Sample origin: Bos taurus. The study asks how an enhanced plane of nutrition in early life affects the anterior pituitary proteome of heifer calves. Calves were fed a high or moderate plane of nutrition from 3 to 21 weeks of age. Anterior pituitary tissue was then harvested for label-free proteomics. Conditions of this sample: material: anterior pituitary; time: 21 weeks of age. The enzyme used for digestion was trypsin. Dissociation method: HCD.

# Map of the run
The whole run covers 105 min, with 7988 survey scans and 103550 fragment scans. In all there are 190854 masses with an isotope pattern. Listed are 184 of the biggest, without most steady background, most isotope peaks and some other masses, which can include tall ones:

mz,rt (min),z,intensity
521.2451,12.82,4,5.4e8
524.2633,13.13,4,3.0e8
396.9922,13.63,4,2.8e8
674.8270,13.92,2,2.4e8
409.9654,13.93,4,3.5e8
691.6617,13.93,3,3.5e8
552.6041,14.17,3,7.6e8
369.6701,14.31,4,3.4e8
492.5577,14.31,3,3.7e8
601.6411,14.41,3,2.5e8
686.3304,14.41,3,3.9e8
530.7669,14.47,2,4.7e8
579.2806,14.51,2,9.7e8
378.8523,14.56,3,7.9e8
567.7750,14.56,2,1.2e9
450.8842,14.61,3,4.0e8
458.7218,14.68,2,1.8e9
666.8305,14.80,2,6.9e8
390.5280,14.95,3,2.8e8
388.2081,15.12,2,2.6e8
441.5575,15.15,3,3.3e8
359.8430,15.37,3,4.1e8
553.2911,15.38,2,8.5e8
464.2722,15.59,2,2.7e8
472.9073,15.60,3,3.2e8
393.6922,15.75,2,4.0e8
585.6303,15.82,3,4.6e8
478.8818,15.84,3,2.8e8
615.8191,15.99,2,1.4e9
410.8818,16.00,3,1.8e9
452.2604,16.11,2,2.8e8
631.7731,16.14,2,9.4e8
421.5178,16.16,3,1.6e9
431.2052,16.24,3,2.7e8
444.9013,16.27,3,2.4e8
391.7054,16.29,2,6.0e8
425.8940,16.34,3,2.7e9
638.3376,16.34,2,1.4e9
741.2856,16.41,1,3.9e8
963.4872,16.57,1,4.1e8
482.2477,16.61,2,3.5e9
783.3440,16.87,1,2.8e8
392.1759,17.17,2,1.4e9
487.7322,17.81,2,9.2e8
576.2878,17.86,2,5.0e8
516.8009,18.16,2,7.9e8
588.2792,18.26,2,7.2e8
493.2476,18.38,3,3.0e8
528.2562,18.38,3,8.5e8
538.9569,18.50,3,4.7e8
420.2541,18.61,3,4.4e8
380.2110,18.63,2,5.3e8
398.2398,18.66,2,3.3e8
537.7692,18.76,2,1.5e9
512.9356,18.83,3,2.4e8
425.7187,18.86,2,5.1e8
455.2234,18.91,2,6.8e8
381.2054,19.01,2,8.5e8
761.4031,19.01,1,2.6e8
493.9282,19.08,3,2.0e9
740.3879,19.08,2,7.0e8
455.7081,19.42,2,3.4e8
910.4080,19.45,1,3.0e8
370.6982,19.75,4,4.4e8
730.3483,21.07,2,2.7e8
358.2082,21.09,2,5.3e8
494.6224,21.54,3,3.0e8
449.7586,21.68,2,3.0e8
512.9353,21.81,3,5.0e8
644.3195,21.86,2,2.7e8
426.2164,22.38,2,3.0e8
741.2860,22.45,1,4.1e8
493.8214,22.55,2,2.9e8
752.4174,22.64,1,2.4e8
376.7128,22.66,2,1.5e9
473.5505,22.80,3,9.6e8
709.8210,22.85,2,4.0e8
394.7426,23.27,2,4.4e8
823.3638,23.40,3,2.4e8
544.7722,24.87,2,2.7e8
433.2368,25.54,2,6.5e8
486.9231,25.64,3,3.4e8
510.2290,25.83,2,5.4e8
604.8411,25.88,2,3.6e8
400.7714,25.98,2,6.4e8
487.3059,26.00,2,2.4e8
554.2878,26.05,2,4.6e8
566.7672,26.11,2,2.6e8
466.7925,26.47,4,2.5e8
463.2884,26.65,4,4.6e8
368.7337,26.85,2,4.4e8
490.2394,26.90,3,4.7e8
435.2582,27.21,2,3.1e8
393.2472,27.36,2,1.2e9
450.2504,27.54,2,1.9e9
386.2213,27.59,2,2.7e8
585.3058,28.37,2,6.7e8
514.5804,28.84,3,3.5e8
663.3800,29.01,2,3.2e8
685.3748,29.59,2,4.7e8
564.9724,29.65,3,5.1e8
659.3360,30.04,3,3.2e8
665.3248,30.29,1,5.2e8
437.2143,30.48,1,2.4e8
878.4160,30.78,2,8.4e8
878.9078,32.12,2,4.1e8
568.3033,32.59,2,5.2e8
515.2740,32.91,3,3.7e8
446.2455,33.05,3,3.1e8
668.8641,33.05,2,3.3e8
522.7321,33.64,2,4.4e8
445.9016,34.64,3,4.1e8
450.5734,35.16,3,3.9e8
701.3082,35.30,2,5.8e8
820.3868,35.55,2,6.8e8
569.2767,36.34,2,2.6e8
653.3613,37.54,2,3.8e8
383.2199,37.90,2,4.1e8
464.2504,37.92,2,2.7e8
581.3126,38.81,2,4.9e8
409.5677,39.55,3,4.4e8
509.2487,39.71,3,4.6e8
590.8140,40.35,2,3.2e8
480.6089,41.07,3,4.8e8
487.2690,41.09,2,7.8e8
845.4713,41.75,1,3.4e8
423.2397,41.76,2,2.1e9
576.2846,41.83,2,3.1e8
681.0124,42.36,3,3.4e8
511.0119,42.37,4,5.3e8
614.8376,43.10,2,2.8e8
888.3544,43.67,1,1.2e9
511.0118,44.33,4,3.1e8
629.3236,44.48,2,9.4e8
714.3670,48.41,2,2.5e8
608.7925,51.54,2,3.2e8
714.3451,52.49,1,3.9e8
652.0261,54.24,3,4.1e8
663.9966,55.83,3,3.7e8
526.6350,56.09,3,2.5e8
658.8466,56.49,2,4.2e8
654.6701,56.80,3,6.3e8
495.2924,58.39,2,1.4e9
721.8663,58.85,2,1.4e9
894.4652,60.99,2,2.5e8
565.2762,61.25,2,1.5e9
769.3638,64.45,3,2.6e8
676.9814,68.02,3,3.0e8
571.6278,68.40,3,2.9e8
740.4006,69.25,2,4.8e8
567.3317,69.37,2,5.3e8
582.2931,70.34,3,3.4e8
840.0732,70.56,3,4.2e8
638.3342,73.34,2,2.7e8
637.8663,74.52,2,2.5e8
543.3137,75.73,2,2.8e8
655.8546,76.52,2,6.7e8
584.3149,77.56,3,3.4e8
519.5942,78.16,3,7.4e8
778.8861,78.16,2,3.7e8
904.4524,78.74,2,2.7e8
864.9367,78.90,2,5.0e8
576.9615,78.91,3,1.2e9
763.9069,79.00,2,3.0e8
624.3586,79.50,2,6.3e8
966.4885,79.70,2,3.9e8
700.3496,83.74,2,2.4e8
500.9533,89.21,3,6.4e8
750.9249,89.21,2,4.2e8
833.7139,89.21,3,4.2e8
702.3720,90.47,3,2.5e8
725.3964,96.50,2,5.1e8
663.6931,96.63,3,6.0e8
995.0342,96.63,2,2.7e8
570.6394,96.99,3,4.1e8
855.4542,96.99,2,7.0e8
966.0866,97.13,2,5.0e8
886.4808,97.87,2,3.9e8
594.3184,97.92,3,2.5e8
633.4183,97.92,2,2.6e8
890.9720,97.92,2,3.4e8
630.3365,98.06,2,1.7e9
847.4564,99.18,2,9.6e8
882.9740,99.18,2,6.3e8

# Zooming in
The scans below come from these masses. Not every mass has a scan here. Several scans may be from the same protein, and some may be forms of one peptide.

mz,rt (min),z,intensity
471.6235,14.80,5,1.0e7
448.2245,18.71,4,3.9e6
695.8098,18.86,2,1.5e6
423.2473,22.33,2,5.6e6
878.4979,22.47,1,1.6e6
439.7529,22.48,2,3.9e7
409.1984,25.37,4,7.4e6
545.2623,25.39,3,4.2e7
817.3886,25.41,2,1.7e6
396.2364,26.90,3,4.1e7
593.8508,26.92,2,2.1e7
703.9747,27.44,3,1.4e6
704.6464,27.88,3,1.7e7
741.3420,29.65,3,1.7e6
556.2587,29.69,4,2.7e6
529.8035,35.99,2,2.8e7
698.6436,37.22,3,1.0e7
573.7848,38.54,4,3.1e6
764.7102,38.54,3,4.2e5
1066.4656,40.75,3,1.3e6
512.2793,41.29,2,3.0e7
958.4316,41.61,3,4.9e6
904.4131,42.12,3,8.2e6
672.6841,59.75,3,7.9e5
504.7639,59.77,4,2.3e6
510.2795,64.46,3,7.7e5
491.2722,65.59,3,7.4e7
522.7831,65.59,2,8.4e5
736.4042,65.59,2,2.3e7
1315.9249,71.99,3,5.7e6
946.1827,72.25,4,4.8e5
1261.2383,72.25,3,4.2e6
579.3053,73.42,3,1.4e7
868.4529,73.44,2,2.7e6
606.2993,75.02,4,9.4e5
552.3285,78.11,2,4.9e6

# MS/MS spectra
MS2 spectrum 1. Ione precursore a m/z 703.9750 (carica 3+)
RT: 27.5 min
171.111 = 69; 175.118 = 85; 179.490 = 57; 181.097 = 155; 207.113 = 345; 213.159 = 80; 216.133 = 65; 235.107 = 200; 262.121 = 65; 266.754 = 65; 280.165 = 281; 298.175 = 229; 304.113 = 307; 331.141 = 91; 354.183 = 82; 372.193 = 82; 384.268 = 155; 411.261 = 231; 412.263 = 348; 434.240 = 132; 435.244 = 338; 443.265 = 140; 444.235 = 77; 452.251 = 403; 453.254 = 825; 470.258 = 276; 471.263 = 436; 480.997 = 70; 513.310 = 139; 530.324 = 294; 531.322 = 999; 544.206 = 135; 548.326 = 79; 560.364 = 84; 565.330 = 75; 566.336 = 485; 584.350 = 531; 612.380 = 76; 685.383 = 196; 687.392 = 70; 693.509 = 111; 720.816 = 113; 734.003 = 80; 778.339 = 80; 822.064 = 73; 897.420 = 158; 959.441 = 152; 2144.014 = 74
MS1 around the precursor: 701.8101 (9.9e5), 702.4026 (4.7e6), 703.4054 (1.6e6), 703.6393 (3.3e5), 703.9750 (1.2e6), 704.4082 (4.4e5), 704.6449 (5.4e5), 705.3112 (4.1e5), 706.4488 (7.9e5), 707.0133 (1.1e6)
Annotation: {"y1": 175.118, "y7": 897.420, "y12(2+)": 720.816, "b2": 235.107, "a2": 207.113}
Hits: {"AYSSFNPPM[+15.9949]SDPDRPPC[+57.0215]R": "60%", "something else": "40%"}
Source protein: Carboxypeptidase E (CPE, P04836), if the peptide is right

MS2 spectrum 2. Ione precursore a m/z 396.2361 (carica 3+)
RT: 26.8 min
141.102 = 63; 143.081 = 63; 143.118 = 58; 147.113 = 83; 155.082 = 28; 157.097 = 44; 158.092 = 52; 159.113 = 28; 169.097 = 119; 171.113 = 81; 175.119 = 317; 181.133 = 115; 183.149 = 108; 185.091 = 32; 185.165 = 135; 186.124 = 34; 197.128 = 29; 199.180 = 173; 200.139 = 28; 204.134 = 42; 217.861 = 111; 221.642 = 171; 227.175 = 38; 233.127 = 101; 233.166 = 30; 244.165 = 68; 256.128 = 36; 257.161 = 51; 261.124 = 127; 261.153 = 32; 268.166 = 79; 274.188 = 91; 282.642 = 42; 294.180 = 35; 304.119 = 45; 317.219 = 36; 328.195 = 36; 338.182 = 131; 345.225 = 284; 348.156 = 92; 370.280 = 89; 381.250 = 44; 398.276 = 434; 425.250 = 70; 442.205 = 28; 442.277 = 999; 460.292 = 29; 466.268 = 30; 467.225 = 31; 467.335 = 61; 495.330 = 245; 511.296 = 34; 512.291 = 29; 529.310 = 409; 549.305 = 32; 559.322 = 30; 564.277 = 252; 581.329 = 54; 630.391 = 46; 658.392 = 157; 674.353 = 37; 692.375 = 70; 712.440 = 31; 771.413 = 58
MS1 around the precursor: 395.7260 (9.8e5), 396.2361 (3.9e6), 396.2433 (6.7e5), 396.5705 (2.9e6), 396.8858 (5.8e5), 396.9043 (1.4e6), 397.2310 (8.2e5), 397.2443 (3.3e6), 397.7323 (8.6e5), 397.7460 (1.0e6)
Annotation: {"y1": 175.119, "y2": 274.188, "y3": 345.225, "y4": 442.277, "y4(2+)": 221.642, "y5": 529.310, "y6": 692.375, "b4": 398.276, "b5": 495.330, "b6": 658.392, "y1-NH3": 158.092, "y2-NH3": 257.161, "y3-NH3": 328.195, "y4-NH3": 425.250, "y5-H2O": 511.296, "y7-H2O": 771.413, "b3-H2O(2+)": 141.102, "b4-NH3": 381.250, "a4": 370.280, "a5": 467.335, "internal-VA-CO": 143.118, "internal-SP-CO": 157.097, "internal-PA": 169.097, "internal-VA": 171.113, "internal-SP": 185.091, "internal-VP": 197.128, "internal-PY-CO": 233.127, "internal-SPA": 256.128, "internal-PY": 261.124, "internal-AVP": 268.166, "internal-PYS": 348.156}
Hits: {"KVAVPYSPAVR": "99%"}
Source protein: Carboxypeptidase E (CPE, P04836)

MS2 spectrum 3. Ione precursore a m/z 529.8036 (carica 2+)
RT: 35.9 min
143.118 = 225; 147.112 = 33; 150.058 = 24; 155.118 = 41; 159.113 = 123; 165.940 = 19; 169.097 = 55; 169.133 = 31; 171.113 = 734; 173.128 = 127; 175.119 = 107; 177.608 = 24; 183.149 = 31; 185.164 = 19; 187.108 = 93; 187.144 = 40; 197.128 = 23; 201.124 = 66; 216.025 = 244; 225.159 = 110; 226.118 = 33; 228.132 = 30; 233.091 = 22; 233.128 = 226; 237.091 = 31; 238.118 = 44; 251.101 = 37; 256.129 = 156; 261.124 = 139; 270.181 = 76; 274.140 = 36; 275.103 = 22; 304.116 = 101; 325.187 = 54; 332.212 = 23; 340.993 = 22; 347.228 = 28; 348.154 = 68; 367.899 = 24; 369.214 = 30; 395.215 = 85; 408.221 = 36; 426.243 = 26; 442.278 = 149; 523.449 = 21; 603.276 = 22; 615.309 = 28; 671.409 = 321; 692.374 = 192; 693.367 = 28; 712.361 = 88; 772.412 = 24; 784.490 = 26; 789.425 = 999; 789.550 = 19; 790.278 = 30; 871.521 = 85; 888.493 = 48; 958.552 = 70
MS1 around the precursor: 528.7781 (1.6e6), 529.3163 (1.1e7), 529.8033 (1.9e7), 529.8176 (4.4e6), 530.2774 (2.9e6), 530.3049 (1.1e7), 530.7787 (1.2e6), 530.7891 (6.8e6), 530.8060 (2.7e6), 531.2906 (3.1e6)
Compared with scan 2, the neutral mass is about 128.09 Da lighter. The peaks in common include that scan's y1, y4 and y6. Moved by the same mass: that scan's b4 to 270.181 (b3 here).
Annotation: {"y1": 175.119, "y4": 442.278, "y6": 692.374, "y7": 789.425, "y7(2+)": 395.215, "y8": 888.493, "b2": 171.113, "b3": 270.181, "a2": 143.118, "internal-PA": 169.097, "internal-VP-CO": 169.133, "internal-VP": 197.128, "internal-YS-H2O": 233.091, "internal-PY-CO": 233.128, "internal-SPA-H2O": 238.118, "internal-YS": 251.101, "internal-SPA": 256.129, "internal-PY": 261.124, "internal-PYS": 348.154, "internal-PYSPAV": 615.309}
Hits: {"VAVPYSPAVR": "99%"}
Source protein: Carboxypeptidase E (CPE, P04836)

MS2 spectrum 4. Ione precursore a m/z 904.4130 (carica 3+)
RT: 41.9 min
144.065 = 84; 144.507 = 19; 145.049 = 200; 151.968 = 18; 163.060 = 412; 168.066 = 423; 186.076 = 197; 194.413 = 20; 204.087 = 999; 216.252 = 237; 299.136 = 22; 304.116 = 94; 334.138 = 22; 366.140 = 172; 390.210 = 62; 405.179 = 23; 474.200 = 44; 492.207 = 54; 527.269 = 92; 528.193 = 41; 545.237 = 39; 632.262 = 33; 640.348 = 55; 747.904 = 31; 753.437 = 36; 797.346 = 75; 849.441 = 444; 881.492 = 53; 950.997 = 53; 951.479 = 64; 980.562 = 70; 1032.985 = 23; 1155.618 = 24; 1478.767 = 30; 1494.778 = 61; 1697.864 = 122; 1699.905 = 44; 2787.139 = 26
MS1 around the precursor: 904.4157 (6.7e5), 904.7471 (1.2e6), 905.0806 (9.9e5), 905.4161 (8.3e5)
Annotation: {"y3": 390.210, "y4": 527.269, "y5": 640.348, "y6": 753.437, "y7": 881.492, "y8": 980.562, "oxonium HexNAc fragment": 144.065, "oxonium HexNAc-2H2O": 168.066, "oxonium HexNAc-H2O": 186.076, "oxonium HexNAc": 204.087, "oxonium HexHexNAc": 366.140, "oxonium Hex2HexNAc": 528.193, "Y0(2+)": 747.904, "Y1(2+)": 849.441, "Y1": 1697.864}
Hits: {"GN[+1216.4229]ETIVQLIHNTR": "90%"}
Source protein: Carboxypeptidase E (CPE, P04836)

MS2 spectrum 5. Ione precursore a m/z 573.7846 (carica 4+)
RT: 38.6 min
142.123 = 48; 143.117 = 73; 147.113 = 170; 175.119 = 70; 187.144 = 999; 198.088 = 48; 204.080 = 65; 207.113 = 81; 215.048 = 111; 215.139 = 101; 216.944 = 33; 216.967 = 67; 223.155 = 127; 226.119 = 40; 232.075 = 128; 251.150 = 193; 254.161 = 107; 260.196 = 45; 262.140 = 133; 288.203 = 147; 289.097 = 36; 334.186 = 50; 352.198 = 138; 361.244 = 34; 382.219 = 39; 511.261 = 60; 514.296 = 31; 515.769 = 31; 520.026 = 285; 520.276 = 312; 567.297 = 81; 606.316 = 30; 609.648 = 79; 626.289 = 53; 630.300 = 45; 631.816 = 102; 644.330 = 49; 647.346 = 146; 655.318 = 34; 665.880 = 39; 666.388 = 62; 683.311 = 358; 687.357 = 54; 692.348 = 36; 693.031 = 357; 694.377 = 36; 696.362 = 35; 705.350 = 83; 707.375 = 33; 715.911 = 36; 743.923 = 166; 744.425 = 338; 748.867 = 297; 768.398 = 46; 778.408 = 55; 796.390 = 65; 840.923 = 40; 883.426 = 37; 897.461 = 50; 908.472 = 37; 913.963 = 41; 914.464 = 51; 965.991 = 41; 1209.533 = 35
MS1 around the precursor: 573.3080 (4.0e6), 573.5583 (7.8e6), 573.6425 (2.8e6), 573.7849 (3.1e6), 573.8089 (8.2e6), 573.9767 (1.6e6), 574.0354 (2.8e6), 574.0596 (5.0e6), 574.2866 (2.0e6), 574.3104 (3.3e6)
Annotation: {"y1": 175.119, "y2": 288.203, "y4": 514.296, "y8(2+)": 567.297, "y9(2+)": 631.816, "y10(2+)": 705.350, "y11(2+)": 748.867, "b2": 254.161, "b3": 382.219, "b4": 511.261, "b5": 626.289, "b6": 683.311, "b7": 796.390, "b8": 883.426, "a6": 655.318, "a7": 768.398}
Hits: {"RPQEDGISFEYHRYPELR": "99%"}
Source protein: Carboxypeptidase E (CPE, P04836)
Further peaks fit a co-eluting peptide: AC[+57.0215]GVSRPVIAC[+57.0215]SVTIK (3+, m/z 573.31): y1 147.113, b2 232.075, y2 260.196, b3 289.097, y3 361.244, y6 707.375, y7 778.408

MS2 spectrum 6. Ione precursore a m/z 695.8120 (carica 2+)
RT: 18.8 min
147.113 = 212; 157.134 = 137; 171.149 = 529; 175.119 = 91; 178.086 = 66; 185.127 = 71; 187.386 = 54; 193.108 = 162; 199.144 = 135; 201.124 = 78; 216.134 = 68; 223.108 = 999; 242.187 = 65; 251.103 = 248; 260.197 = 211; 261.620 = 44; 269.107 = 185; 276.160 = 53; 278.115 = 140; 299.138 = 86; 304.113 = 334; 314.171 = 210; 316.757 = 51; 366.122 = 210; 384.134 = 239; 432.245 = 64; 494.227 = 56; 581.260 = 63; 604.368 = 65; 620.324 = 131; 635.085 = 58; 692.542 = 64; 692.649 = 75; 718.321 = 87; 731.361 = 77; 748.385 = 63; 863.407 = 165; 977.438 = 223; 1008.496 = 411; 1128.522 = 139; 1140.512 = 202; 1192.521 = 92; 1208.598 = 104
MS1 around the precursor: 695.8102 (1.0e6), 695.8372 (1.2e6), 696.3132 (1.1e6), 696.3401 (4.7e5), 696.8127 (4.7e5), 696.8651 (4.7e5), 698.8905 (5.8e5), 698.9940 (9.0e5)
Annotation: {"y1": 147.113, "y2": 260.197, "y4": 432.245, "y6": 620.324, "y7": 748.385, "y8": 863.407, "y9": 977.438, "y10": 1140.512, "b2": 251.103, "y2-H2O": 242.187, "y7-NH3": 731.361, "a2": 223.108}
Hits: {"SYYNDQSTGDIK": "99%"}
Source protein: a variant or close relative of Hypoxanthine-guanine phosphoribosyltransferase (HPRT1, Q3SZ18)

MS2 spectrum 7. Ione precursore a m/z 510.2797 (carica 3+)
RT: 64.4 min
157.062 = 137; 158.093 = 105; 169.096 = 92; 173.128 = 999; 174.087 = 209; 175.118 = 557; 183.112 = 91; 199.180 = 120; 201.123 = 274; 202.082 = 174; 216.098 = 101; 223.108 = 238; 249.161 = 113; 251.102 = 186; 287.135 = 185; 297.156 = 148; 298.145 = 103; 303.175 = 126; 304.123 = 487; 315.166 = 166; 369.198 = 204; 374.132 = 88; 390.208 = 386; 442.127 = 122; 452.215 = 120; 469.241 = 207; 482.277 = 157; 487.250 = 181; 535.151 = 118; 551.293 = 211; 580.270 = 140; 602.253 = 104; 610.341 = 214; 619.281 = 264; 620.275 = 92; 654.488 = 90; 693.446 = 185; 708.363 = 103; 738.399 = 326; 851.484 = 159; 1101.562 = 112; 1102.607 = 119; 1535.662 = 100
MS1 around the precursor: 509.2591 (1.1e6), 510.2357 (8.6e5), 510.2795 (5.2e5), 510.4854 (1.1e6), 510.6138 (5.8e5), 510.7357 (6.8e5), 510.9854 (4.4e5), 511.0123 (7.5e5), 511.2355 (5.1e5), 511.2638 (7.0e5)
Annotation: {"y1": 175.118, "y2": 369.198, "y3": 482.277, "y4": 610.341, "y5": 738.399, "y6": 851.484, "y8(2+)": 551.293, "b2": 202.082, "b3": 315.166, "y1-NH3": 158.093, "b3-H2O": 297.156, "a2": 174.087}
Hits: {"NSLISYIQQIH[+57.0215]R": "90%"}
Source protein: Carboxypeptidase E (CPE, P04836)

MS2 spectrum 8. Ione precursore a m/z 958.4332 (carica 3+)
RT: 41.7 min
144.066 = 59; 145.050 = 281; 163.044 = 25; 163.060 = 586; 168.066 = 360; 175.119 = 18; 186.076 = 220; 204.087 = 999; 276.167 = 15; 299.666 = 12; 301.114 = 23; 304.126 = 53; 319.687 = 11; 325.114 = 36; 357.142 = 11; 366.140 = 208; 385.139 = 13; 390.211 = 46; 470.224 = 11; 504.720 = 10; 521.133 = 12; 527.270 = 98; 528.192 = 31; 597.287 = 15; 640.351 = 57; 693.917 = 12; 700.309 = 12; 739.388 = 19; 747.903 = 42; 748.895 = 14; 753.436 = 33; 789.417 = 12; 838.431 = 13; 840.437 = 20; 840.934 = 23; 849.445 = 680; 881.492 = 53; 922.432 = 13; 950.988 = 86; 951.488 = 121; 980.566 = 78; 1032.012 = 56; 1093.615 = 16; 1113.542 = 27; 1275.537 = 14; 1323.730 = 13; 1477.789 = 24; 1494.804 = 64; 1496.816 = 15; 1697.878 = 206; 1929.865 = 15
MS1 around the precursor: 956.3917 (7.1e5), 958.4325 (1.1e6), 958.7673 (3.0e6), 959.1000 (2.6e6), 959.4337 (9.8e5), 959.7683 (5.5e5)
Annotation: {"y1": 175.119, "y2": 276.167, "y3": 390.211, "y4": 527.270, "y5": 640.351, "y6": 753.436, "y7": 881.492, "y8": 980.566, "y11": 1323.730, "b3": 301.114, "b4-NH3": 385.139, "b6-NH3": 597.287, "b8-NH3": 838.431, "oxonium HexNAc fragment": 144.066, "oxonium HexNAc-2H2O": 168.066, "oxonium HexNAc-H2O": 186.076, "oxonium HexNAc": 204.087, "oxonium HexHexNAc": 366.140, "oxonium Hex2HexNAc": 528.192, "Y0(2+)": 747.903, "Y1(2+)": 849.445, "Y2(2+)": 950.988, "Y3(2+)": 1032.012, "Y0": 1494.804, "Y1": 1697.878, "Y2(2+)+i": 951.488}
Hits: {"GN[+1378.4757]ETIVQLIHNTR": "90%"}
Source protein: Carboxypeptidase E (CPE, P04836)

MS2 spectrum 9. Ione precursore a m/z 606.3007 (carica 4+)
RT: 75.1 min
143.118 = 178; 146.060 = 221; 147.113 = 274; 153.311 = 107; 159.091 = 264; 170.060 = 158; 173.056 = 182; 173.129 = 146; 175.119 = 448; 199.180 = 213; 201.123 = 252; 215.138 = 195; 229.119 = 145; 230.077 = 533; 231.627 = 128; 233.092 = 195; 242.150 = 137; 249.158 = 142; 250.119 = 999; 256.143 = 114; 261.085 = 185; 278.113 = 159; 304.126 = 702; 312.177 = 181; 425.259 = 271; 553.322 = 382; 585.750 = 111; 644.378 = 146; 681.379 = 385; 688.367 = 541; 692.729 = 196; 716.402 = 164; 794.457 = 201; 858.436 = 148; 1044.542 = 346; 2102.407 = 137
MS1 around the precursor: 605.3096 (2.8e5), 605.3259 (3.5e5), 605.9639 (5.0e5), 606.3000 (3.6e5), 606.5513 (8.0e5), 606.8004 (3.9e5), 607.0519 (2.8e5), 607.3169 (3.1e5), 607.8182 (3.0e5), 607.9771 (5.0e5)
Annotation: {"y1": 175.119, "y2": 312.177, "y3": 425.259, "y4": 553.322, "y5": 681.379, "y6": 794.457, "y8": 1044.542, "b2": 278.113, "b2-NH3": 261.085, "a2": 250.119, "internal-SL-CO": 173.129, "internal-SL": 201.123, "internal-IQ": 242.150, "imm W": 159.091}
Hits: {"NYWEDN[+0.9840]KNSLISYIQQIHR": "45%", "NYWEDNKN[+0.9840]SLISYIQQIHR": "40%", "something else": "15%"}
Source protein: Carboxypeptidase E (CPE, P04836)

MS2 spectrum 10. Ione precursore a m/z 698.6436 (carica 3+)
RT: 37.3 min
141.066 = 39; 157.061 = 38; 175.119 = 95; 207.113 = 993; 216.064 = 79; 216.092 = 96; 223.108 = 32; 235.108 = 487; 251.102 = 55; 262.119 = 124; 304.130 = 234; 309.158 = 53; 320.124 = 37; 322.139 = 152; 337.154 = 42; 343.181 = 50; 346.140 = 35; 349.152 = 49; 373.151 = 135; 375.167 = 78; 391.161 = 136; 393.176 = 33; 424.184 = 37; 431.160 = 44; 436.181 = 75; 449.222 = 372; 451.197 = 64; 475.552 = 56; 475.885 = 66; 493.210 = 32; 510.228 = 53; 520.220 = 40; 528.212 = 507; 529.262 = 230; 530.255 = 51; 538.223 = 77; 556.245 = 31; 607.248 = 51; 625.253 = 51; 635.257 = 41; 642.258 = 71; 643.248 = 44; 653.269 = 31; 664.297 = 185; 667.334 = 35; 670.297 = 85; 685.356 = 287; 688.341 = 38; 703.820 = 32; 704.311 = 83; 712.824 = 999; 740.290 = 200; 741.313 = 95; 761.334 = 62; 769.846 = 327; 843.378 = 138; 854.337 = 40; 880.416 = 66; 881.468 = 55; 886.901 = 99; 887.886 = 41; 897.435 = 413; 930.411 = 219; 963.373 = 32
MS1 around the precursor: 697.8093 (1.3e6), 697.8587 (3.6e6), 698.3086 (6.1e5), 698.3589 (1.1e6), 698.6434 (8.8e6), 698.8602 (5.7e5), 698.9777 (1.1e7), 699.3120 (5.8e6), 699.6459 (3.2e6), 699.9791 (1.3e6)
Annotation: {"y1": 175.119, "y5": 685.356, "y5(2+)": 343.181, "y7": 897.435, "y7(2+)": 449.222, "y11(2+)": 664.297, "y12(2+)": 712.824, "y13(2+)": 769.846, "y14(2+)": 843.378, "y15(2+)": 886.901, "y16(2+)": 930.411, "b2": 235.108, "b3": 322.139, "b5": 556.245, "y7-NH3": 880.416, "y12-H2O(2+)": 703.820, "y12-NH3(2+)": 704.311, "y13-NH3(2+)": 761.334, "b3-H2O": 304.130, "b4-H2O": 391.161, "a2": 207.113, "internal-YS-CO": 223.108, "internal-YS": 251.102, "internal-FN": 262.119, "internal-SFN": 349.152, "internal-PMSD": 431.160, "internal-SSFN": 436.181, "internal-PPMSD": 528.212}
Hits: {"AYSSFNPPMSDPDRPPC[+57.0215]R": "99%"}
Source protein: Carboxypeptidase E (CPE, P04836)

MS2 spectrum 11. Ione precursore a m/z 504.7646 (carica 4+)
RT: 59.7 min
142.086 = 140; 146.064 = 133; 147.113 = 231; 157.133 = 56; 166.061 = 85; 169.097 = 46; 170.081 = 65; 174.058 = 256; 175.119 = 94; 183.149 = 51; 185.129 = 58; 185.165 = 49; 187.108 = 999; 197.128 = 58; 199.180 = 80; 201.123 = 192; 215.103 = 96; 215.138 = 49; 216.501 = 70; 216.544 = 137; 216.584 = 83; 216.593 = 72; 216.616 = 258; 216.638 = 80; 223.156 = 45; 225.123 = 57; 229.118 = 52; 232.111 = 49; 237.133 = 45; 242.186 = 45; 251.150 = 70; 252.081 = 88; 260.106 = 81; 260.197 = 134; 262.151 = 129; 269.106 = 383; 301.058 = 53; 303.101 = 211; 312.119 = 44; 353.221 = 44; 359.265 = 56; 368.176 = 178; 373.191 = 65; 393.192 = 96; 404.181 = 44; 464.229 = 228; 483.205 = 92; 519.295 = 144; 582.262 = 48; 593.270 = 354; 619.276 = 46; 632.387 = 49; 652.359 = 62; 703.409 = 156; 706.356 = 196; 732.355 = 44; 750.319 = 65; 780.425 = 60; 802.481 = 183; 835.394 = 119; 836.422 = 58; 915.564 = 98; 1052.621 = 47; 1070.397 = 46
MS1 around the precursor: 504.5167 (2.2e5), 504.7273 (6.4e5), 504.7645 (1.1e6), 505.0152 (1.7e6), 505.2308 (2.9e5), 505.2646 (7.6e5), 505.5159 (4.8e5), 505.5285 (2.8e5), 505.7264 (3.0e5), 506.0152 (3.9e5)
Annotation: {"y1": 147.113, "y2": 260.197, "y3": 359.265, "y4": 519.295, "y5": 632.387, "y6": 703.409, "y7": 802.481, "y8": 915.564, "y9": 1052.621, "y12(2+)": 652.359, "b2": 215.103, "b4": 483.205, "b5": 582.262, "y2-H2O": 242.186, "a2": 187.108, "internal-VMH": 368.176, "internal-LC[+57.0215]V": 373.191}
Hits: {"DVMHVMGGHHIVALC[+57.0215]VLK": "99%"}
Source protein: a variant or close relative of Hypoxanthine-guanine phosphoribosyltransferase (HPRT1, Q3SZ18)

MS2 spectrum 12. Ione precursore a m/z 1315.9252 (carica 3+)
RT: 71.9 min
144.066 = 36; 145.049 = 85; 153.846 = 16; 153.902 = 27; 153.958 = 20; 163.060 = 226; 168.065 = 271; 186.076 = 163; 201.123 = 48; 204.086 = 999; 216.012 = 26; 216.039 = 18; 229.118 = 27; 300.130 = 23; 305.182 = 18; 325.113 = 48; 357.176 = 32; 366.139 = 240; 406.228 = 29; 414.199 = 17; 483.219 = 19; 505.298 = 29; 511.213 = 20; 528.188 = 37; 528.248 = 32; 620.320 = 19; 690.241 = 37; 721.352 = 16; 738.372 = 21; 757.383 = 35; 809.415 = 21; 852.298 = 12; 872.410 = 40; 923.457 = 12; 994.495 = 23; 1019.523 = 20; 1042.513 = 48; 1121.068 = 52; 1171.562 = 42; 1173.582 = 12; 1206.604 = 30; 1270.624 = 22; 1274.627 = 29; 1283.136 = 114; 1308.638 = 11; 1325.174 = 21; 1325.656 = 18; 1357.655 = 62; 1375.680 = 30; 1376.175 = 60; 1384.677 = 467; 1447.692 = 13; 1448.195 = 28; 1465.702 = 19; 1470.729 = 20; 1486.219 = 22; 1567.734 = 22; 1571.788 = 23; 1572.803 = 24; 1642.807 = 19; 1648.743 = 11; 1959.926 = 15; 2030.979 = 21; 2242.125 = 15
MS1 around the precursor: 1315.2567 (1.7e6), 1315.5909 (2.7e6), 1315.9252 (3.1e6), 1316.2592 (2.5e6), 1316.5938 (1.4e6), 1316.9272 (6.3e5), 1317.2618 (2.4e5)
Annotation: {"y3": 305.182, "y4": 406.228, "y5": 505.298, "y6": 620.320, "y7": 757.383, "y8": 872.410, "y10": 1042.513, "y11": 1171.562, "y12": 1270.624, "y13": 1357.655, "y14": 1470.729, "y15": 1571.788, "y20(2+)": 1019.523, "b2": 229.118, "b3": 357.176, "b4": 414.199, "b7": 738.372, "b8": 809.415, "b9": 923.457, "b10": 994.495, "b5-NH3": 511.213, "b7-NH3": 721.352, "a2": 201.123, "oxonium HexNAc fragment": 144.066, "oxonium HexNAc-2H2O": 168.065, "oxonium HexNAc-H2O": 186.076, "oxonium HexNAc": 204.086, "oxonium HexHexNAc": 366.139, "oxonium Hex2HexNAc": 528.188, "Y0(2+)": 1283.136, "Y1(2+)": 1384.677, "Y2(2+)": 1486.219, "internal-QGN": 300.130, "y15+i": 1572.803}
Hits: {"DLQGNPIAN[+1378.4757]ATLSVEGIDHDVTSAK isolated at M+2": "90%"}
Source protein: Carboxypeptidase E (CPE, P04836)

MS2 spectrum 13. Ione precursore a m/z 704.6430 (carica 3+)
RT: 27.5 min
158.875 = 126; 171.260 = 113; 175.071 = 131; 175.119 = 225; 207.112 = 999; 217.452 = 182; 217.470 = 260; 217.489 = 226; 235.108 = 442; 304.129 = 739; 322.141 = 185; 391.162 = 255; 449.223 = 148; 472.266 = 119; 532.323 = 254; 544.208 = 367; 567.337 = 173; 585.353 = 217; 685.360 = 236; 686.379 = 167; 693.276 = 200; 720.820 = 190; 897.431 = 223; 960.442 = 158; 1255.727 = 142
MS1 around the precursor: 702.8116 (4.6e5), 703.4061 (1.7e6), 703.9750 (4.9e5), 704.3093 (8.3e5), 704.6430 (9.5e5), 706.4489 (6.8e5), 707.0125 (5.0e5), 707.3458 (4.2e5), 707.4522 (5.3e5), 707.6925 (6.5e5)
Annotation: {"y1": 175.119, "y5": 685.360, "y7": 897.431, "y7(2+)": 449.223, "y12(2+)": 720.820, "b2": 235.108, "b3": 322.141, "b3-H2O": 304.129, "b4-H2O": 391.162, "a2": 207.112, "internal-SS": 175.071, "internal-PPM[+15.9949]SD": 544.208}
Hits: {"AYSSFNPPM[+15.9949]SDPDRPPC[+57.0215]R isolated at M+2": "35%", "AYSSFNP[+15.9949]PMSDPDRPPC[+57.0215]R isolated at M+2": "25%", "AYSSFNPP[+15.9949]MSDPDRPPC[+57.0215]R isolated at M+2": "25%", "something else": "15%"}
The fragments leave the site open.
Source protein: Carboxypeptidase E (CPE, P04836)

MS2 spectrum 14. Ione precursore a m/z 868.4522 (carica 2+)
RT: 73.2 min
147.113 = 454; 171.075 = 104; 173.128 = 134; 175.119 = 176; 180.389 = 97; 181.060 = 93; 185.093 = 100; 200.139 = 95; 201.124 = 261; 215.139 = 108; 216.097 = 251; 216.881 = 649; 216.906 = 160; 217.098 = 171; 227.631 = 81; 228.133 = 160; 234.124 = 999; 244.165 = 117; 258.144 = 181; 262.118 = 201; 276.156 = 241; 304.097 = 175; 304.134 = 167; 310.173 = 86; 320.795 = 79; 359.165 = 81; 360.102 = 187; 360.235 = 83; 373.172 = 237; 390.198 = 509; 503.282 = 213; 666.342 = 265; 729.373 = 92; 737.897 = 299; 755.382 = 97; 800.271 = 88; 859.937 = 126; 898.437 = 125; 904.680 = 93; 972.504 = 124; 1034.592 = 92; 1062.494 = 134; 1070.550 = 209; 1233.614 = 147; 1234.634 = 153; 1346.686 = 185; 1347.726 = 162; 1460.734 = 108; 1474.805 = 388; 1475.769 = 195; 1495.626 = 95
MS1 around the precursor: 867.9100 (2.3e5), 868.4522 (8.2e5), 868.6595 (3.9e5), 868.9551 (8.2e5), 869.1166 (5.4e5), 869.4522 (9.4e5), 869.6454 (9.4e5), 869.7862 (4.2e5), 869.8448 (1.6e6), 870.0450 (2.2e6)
Annotation: {"y1": 147.113, "y2": 276.156, "y3": 390.198, "y4": 503.282, "y5": 666.342, "y8": 1034.592, "y12": 1474.805, "y12(2+)": 737.897, "b2": 262.118, "b3": 359.165, "b9": 1070.550, "b10": 1233.614, "b11": 1346.686, "b12": 1460.734, "y2-H2O": 258.144, "y3-NH3": 373.172, "y12-NH3(2+)": 729.373, "a2": 234.124, "parent-NH3(2+)": 859.937, "internal-IN-CO": 200.139, "internal-IN": 228.133}
Hits: {"NFPDLDRIVYINEK": "99%"}
Source protein: Carboxypeptidase E (CPE, P04836)

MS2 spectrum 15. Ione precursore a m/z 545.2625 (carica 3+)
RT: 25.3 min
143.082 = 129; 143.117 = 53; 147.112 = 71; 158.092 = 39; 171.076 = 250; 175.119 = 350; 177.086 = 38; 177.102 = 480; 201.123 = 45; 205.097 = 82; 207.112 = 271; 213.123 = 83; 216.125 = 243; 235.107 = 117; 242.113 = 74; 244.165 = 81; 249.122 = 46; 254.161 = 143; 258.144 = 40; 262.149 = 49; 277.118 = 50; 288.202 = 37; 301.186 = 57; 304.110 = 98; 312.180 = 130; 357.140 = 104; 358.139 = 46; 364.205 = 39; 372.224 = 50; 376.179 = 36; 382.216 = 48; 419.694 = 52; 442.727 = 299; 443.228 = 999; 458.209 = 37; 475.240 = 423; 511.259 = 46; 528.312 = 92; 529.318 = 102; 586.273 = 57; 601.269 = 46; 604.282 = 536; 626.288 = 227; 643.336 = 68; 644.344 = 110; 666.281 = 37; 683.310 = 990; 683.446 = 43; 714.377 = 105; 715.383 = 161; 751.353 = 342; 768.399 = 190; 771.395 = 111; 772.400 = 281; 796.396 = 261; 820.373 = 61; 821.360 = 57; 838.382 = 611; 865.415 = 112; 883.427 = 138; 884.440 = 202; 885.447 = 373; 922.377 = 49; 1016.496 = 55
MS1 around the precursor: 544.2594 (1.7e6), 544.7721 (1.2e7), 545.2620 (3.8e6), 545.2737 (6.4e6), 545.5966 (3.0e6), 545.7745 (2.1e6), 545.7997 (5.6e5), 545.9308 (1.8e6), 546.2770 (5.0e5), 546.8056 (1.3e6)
Relative to scan 5, this peptide measures about 658.34 Da lighter. The peaks in common include that scan's b2, b3, b4, b5, b6, b7, b8 and y1. Moved by the same mass, divided by the ion's charge: scan 5's y10(2+) to 376.179 (y5(2+) here), y11(2+) to 419.694 (y6(2+) here).
Annotation: {"y1": 175.119, "y2": 312.180, "y3": 475.240, "y4": 604.282, "y5": 751.353, "y5(2+)": 376.179, "y6": 838.382, "y6(2+)": 419.694, "b2": 254.161, "b3": 382.216, "b4": 511.259, "b5": 626.288, "b6": 683.310, "b7": 796.396, "b8": 883.427, "y1-NH3": 158.092, "y3-NH3": 458.209, "y4-H2O": 586.273, "y6-H2O": 820.373, "y6-NH3": 821.360, "b3-H2O": 364.205, "b6-NH3": 666.281, "b8-H2O": 865.415, "a7": 768.399, "internal-IS": 201.123, "internal-SF-CO": 207.112, "internal-SF": 235.107, "internal-FE-CO": 249.122, "internal-GIS": 258.144, "internal-FE": 277.118}
Hits: {"RPQEDGISFEYHR": "99%"}
Source protein: Carboxypeptidase E (CPE, P04836)

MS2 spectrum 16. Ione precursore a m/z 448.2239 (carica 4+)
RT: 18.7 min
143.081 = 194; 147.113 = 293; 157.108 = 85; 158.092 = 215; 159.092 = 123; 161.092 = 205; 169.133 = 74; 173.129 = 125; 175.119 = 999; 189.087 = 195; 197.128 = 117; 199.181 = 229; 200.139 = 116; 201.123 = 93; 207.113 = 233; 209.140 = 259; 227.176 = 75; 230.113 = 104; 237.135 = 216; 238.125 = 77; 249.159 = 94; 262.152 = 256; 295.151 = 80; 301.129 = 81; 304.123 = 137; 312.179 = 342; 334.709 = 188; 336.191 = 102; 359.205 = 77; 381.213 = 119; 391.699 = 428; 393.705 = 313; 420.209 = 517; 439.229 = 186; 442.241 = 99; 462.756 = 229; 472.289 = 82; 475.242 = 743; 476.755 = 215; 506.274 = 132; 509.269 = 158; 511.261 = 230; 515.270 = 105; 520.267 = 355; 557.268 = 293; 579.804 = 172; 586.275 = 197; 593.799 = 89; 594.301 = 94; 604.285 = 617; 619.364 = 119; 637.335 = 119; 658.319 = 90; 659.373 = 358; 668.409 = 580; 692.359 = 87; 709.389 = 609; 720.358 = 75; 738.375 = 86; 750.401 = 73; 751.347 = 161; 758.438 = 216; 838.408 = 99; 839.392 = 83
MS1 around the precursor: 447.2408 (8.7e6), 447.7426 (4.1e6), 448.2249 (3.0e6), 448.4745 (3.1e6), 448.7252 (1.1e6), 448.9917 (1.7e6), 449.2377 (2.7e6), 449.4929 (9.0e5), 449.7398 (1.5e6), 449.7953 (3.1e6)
Relative to scan 15, this peptide measures about 156.10 Da heavier. The peaks in common include that scan's y1, y2, y3, y4 and y5.
Annotation: {"y1": 175.119, "y2": 312.179, "y3": 475.242, "y3(2+)": 238.125, "y4": 604.285, "y5": 751.347, "b2(2+)": 157.108, "b6(2+)": 391.699, "b7(2+)": 420.209, "b8(2+)": 476.755, "b9(2+)": 520.267, "b10(2+)": 593.799, "b11(2+)": 658.319, "y1-NH3": 158.092, "y2-NH3": 295.151, "y4-H2O": 586.275, "b9-H2O(2+)": 511.261, "internal-IS-CO": 173.129, "internal-IS": 201.123, "internal-YH": 301.129, "b10(2+)+i": 594.301}
Hits: {"RRPQEDGISFEYHR": "99%"}
Source protein: Carboxypeptidase E (CPE, P04836)

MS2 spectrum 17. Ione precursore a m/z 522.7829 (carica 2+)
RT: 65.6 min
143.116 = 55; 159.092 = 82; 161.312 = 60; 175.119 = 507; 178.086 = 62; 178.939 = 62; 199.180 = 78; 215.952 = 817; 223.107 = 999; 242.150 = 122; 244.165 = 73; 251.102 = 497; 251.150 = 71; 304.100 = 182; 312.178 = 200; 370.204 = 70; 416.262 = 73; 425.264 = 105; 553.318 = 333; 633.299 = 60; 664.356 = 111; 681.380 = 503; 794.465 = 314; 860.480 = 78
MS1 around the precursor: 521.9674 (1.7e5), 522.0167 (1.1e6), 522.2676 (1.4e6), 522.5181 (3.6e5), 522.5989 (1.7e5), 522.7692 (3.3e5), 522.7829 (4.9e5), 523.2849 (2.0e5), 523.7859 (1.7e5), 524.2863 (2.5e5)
Annotation: {"y1": 175.119, "y2": 312.178, "y3": 425.264, "y4": 553.318, "y5": 681.380, "y6": 794.465, "b2": 251.102, "y5-NH3": 664.356, "a2": 223.107, "internal-IQ": 242.150, "internal-IH": 251.150}
Hits: {"SYIQQIHR": "99%"}
Source protein: Carboxypeptidase E (CPE, P04836)

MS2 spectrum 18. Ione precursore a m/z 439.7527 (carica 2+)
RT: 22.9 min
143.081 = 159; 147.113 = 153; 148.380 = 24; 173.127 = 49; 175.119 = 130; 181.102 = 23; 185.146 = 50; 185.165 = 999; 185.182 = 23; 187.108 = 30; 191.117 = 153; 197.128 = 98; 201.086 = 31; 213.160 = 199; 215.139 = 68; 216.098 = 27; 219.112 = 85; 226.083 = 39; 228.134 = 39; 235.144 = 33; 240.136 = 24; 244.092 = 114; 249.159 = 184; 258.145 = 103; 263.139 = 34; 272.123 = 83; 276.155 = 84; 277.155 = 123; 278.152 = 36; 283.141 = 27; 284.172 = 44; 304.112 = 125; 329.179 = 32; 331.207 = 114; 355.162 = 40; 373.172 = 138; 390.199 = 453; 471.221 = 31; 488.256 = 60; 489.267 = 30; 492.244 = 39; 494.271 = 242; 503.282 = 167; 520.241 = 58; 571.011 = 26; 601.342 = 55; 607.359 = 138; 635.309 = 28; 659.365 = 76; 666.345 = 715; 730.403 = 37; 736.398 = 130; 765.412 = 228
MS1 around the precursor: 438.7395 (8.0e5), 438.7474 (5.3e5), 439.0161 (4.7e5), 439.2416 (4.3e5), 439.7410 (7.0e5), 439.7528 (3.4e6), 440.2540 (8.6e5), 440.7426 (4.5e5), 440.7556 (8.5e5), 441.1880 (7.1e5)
Relative to scan 14, the neutral mass is about 857.40 Da lighter. Shared peaks include that scan's y1, y2, y3, y4 and y5.
Annotation: {"y1": 147.113, "y2": 276.155, "y3": 390.199, "y4": 503.282, "y5": 666.345, "y6": 765.412, "b2": 213.160, "y2-H2O": 258.145, "y3-NH3": 373.172, "a2": 185.165, "internal-NE-CO": 216.098, "internal-NE-H2O": 226.083, "internal-IN": 228.134, "internal-VY-CO": 235.144, "internal-NE": 244.092, "internal-YI-CO": 249.159, "internal-VY": 263.139, "internal-YI": 277.155, "internal-YINE": 520.241}
Hits: {"IVYINEK": "99%"}
Source protein: Carboxypeptidase E (CPE, P04836)

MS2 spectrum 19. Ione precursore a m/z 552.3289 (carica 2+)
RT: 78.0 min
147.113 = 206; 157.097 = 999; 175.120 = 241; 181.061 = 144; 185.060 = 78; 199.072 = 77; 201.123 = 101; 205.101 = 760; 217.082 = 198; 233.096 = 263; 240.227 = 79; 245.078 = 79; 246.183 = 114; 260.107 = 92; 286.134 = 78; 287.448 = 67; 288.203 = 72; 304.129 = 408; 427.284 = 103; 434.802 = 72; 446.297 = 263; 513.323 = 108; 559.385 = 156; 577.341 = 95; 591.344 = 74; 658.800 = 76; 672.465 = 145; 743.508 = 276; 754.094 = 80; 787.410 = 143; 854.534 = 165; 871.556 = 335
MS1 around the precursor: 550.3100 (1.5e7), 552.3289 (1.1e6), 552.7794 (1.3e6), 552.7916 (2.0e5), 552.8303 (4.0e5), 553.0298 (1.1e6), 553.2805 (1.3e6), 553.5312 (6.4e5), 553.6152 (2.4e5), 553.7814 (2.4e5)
Annotation: {"y1": 147.113, "y2": 246.183, "y4": 446.297, "y5": 559.385, "y6": 672.465, "y7": 743.508, "y8": 871.556, "b2": 233.096, "y8-NH3": 854.534, "y8-H2O(2+)": 427.284, "a2": 205.101, "internal-LS": 201.123, "internal-MQ": 260.107}
Hits: {"TMQALLSLVK": "99%"}
Source protein: a variant or close relative of Hypoxanthine-guanine phosphoribosyltransferase (HPRT1, Q3SZ18)

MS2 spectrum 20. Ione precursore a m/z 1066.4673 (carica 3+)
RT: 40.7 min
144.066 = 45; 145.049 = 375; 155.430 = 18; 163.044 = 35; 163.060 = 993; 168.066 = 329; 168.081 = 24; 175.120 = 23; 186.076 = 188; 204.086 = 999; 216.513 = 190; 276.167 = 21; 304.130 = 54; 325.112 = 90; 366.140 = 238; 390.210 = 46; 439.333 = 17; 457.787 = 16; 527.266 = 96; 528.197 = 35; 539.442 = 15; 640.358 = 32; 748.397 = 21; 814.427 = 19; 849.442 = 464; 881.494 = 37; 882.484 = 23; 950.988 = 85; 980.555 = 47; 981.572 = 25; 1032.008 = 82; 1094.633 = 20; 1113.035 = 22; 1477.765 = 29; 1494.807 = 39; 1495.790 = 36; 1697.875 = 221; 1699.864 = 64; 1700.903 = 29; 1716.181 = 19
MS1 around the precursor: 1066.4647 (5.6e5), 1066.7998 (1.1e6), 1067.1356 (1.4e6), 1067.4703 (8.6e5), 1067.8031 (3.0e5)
Annotation: {"y1": 175.120, "y2": 276.167, "y3": 390.210, "y4": 527.266, "y5": 640.358, "y7": 881.494, "y8": 980.555, "oxonium HexNAc fragment": 144.066, "oxonium HexNAc-2H2O": 168.066, "oxonium HexNAc-H2O": 186.076, "oxonium HexNAc": 204.086, "oxonium HexHexNAc": 366.140, "oxonium Hex2HexNAc": 528.197, "Y1(2+)": 849.442, "Y2(2+)": 950.988, "Y3(2+)": 1032.008, "Y4(2+)": 1113.035, "Y0": 1494.807, "Y1": 1697.875}
Hits: {"GN[+1702.5813]ETIVQLIHNTR": "90%"}
Source protein: Carboxypeptidase E (CPE, P04836)

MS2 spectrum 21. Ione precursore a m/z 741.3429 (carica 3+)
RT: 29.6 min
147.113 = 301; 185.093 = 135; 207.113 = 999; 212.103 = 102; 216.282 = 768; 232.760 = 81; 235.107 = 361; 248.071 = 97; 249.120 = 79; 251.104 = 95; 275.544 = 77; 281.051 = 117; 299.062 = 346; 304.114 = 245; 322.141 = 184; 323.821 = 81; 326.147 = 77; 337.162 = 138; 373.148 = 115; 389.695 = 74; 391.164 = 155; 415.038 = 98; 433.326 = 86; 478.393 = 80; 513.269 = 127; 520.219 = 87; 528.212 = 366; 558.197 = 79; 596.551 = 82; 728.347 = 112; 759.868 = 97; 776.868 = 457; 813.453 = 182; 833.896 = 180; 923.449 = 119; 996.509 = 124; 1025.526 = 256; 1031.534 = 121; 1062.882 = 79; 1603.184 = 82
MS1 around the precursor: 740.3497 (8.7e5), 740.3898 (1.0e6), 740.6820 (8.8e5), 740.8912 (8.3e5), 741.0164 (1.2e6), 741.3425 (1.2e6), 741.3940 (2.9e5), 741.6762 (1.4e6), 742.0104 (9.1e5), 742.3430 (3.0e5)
Compared with scan 10, the neutral mass is about 128.10 Da heavier. The peaks in common include scan 10's b2 and b3. Shifted by that mass, divided by the ion's charge: scan 10's y5 to 813.453 (y6 here), y7 to 1025.526 (y8 here), y7(2+) to 513.269 (y8(2+) here), y11(2+) to 728.347 (y12(2+) here), y12(2+) to 776.868 (y13(2+) here).
Annotation: {"y1": 147.113, "y6": 813.453, "y8": 1025.526, "y8(2+)": 513.269, "y12(2+)": 728.347, "y13(2+)": 776.868, "y14(2+)": 833.896, "b2": 235.107, "b3": 322.141, "b4-H2O": 391.164, "a2": 207.113, "internal-NP": 212.103, "internal-YS": 251.104, "internal-PPMSD": 528.212}
Hits: {"AYSSFNPPMSDPDRPPC[+57.0215]RK": "90%"}
Source protein: Carboxypeptidase E (CPE, P04836)

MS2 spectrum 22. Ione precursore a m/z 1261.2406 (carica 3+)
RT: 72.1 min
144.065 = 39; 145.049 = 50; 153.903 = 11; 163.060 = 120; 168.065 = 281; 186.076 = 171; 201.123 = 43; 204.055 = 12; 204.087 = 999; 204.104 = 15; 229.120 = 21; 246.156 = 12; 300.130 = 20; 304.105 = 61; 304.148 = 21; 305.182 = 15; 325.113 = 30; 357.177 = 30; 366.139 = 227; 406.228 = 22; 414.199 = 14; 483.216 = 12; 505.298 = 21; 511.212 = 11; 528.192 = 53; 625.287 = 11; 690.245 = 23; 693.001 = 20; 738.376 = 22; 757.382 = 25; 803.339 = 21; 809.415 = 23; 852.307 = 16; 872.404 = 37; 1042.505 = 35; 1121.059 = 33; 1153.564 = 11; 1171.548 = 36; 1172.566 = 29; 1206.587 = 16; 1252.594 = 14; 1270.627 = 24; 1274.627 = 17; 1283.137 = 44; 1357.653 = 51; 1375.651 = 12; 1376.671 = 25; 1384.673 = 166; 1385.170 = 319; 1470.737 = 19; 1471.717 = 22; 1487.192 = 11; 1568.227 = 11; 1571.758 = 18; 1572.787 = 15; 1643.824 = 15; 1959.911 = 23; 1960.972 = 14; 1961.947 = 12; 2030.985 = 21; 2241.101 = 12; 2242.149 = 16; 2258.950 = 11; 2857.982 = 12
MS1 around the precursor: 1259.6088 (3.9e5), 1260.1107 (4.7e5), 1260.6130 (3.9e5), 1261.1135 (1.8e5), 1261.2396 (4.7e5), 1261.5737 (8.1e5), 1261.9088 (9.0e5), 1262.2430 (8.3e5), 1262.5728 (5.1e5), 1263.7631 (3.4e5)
Annotation: {"y3": 305.182, "y4": 406.228, "y5": 505.298, "y7": 757.382, "y8": 872.404, "y10": 1042.505, "y11": 1171.548, "y12": 1270.627, "y13": 1357.653, "y14": 1470.737, "b2": 229.120, "b3": 357.177, "b4": 414.199, "b6": 625.287, "b7": 738.376, "b8": 809.415, "y11-H2O": 1153.564, "y12-H2O": 1252.594, "b5-NH3": 511.212, "a2": 201.123, "oxonium HexNAc fragment": 144.065, "oxonium HexNAc-2H2O": 168.065, "oxonium HexNAc-H2O": 186.076, "oxonium HexNAc": 204.087, "oxonium HexHexNAc": 366.139, "oxonium Hex2HexNAc": 528.192, "Y0(2+)": 1283.137, "Y1(2+)": 1384.673, "internal-QGN": 300.130, "Y1(2+)+i": 1385.170}
Hits: {"DLQGNPIAN[+1216.4229]ATLSVEGIDHDVTSAK": "90%"}
Source protein: Carboxypeptidase E (CPE, P04836)

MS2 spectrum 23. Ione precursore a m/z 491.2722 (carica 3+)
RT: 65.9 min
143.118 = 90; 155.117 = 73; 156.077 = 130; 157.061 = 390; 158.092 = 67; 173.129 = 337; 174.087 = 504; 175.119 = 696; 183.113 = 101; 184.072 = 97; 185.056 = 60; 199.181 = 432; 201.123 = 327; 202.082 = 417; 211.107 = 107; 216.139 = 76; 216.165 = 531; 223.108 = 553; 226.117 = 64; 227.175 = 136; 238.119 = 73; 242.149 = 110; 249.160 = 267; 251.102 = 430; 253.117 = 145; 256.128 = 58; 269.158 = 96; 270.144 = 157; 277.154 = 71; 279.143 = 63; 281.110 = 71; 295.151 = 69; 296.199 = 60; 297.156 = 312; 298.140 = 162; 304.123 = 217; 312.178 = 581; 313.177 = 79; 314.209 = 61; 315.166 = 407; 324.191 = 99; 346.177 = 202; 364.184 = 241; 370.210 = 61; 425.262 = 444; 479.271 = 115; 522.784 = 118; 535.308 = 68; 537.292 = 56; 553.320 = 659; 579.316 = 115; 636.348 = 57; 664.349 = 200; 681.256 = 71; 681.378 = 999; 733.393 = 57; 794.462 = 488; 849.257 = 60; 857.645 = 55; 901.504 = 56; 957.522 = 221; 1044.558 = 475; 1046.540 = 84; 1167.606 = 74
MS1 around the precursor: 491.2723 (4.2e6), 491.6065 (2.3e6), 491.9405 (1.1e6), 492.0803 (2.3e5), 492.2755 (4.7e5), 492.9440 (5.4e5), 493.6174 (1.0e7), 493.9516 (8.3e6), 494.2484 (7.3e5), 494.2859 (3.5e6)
Compared with scan 7, the neutral mass is about 57.02 Da lighter. Shared peaks include scan 7's b2, b3 and y1. Shifted by that mass: scan 7's y2 to 312.178, y3 to 425.262, y4 to 553.320, y5 to 681.378, y6 to 794.462.
Annotation: {"y1": 175.119, "y2": 312.178, "y3": 425.262, "y4": 553.320, "y5": 681.378, "y6": 794.462, "y7": 957.522, "y7(2+)": 479.271, "y8": 1044.558, "y8(2+)": 522.784, "b2": 202.082, "b3": 315.166, "y1-NH3": 158.092, "y2-NH3": 295.151, "y4-H2O": 535.308, "y5-NH3": 664.349, "b2-H2O": 184.072, "b2-NH3": 185.056, "b3-H2O": 297.156, "b3-NH3": 298.140, "a2": 174.087, "internal-SL-CO": 173.129, "internal-SL-H2O": 183.113, "internal-LI-CO": 199.181, "internal-SL": 201.123, "internal-SY-CO": 223.108, "internal-LI": 227.175, "internal-IQ": 242.149, "internal-YI-CO": 249.160, "internal-SY": 251.102, "internal-YI": 277.154, "internal-SLI-H2O": 296.199, "internal-SLI": 314.209, "internal-ISY-H2O": 346.177, "internal-ISY": 364.184, "internal-IQQ": 370.210}
Hits: {"NSLISYIQQIHR": "99%"}
Source protein: Carboxypeptidase E (CPE, P04836)

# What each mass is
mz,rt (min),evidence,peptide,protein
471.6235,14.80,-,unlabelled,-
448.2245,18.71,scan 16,RRPQEDGISFEYHR,CPE
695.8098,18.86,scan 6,SYYNDQSTGDIK,a variant or close relative of HPRT1
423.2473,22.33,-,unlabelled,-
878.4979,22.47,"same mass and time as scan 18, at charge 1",IVYINEK,CPE
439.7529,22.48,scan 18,IVYINEK,CPE
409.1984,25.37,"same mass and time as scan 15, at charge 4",RPQEDGISFEYHR,CPE
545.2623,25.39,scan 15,RPQEDGISFEYHR,CPE
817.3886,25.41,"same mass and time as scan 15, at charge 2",RPQEDGISFEYHR,CPE
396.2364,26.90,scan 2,KVAVPYSPAVR,CPE
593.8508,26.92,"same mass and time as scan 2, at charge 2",KVAVPYSPAVR,CPE
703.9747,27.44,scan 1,AYSSFNPPM[+15.9949]SDPDRPPC[+57.0215]R (uncertain),"CPE, if the peptide is right"
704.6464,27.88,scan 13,AYSSFNPPM[+15.9949]SDPDRPPC[+57.0215]R isolated at M+2 (site uncertain),CPE
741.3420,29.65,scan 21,AYSSFNPPMSDPDRPPC[+57.0215]RK,CPE
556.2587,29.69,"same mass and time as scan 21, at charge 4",AYSSFNPPMSDPDRPPC[+57.0215]RK,CPE
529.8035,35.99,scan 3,VAVPYSPAVR,CPE
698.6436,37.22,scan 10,AYSSFNPPMSDPDRPPC[+57.0215]R,CPE
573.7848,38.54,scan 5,RPQEDGISFEYHRYPELR,CPE
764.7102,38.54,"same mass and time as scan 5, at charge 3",RPQEDGISFEYHRYPELR,CPE
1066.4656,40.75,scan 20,GN[+1702.5813]ETIVQLIHNTR,CPE
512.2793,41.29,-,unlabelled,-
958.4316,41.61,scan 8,GN[+1378.4757]ETIVQLIHNTR,CPE
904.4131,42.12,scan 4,GN[+1216.4229]ETIVQLIHNTR,CPE
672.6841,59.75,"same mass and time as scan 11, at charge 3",DVMHVMGGHHIVALC[+57.0215]VLK,a variant or close relative of HPRT1
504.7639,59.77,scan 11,DVMHVMGGHHIVALC[+57.0215]VLK,a variant or close relative of HPRT1
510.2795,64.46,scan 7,NSLISYIQQIH[+57.0215]R,CPE
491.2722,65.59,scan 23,NSLISYIQQIHR,CPE
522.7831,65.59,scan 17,SYIQQIHR,CPE
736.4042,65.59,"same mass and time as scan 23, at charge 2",NSLISYIQQIHR,CPE
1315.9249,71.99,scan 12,DLQGNPIAN[+1378.4757]ATLSVEGIDHDVTSAK isolated at M+2,CPE
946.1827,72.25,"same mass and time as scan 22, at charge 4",DLQGNPIAN[+1216.4229]ATLSVEGIDHDVTSAK,CPE
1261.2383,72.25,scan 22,DLQGNPIAN[+1216.4229]ATLSVEGIDHDVTSAK,CPE
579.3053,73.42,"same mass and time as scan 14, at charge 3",NFPDLDRIVYINEK,CPE
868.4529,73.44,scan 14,NFPDLDRIVYINEK,CPE
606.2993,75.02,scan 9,NYWEDN[+0.9840]KNSLISYIQQIHR (uncertain),CPE
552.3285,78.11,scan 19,TMQALLSLVK,a variant or close relative of HPRT1

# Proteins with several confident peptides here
- Scans 2, 3, 4, 5, 7, 8, 9, 10, 12, 13, 14, 15, 16, 17, 18, 20, 21, 22 and 23: 14 peptides of Carboxypeptidase E (CPE, P04836). These scans cover residues 41-59, 137-149, 189-202, 283-301, 355-373, 381-405 and 433-443 of its 475 residues. Scan 1 may belong here too.
- Scans 6, 11 and 19: 3 peptides of Hypoxanthine-guanine phosphoribosyltransferase (HPRT1, Q3SZ18) or of its close relatives.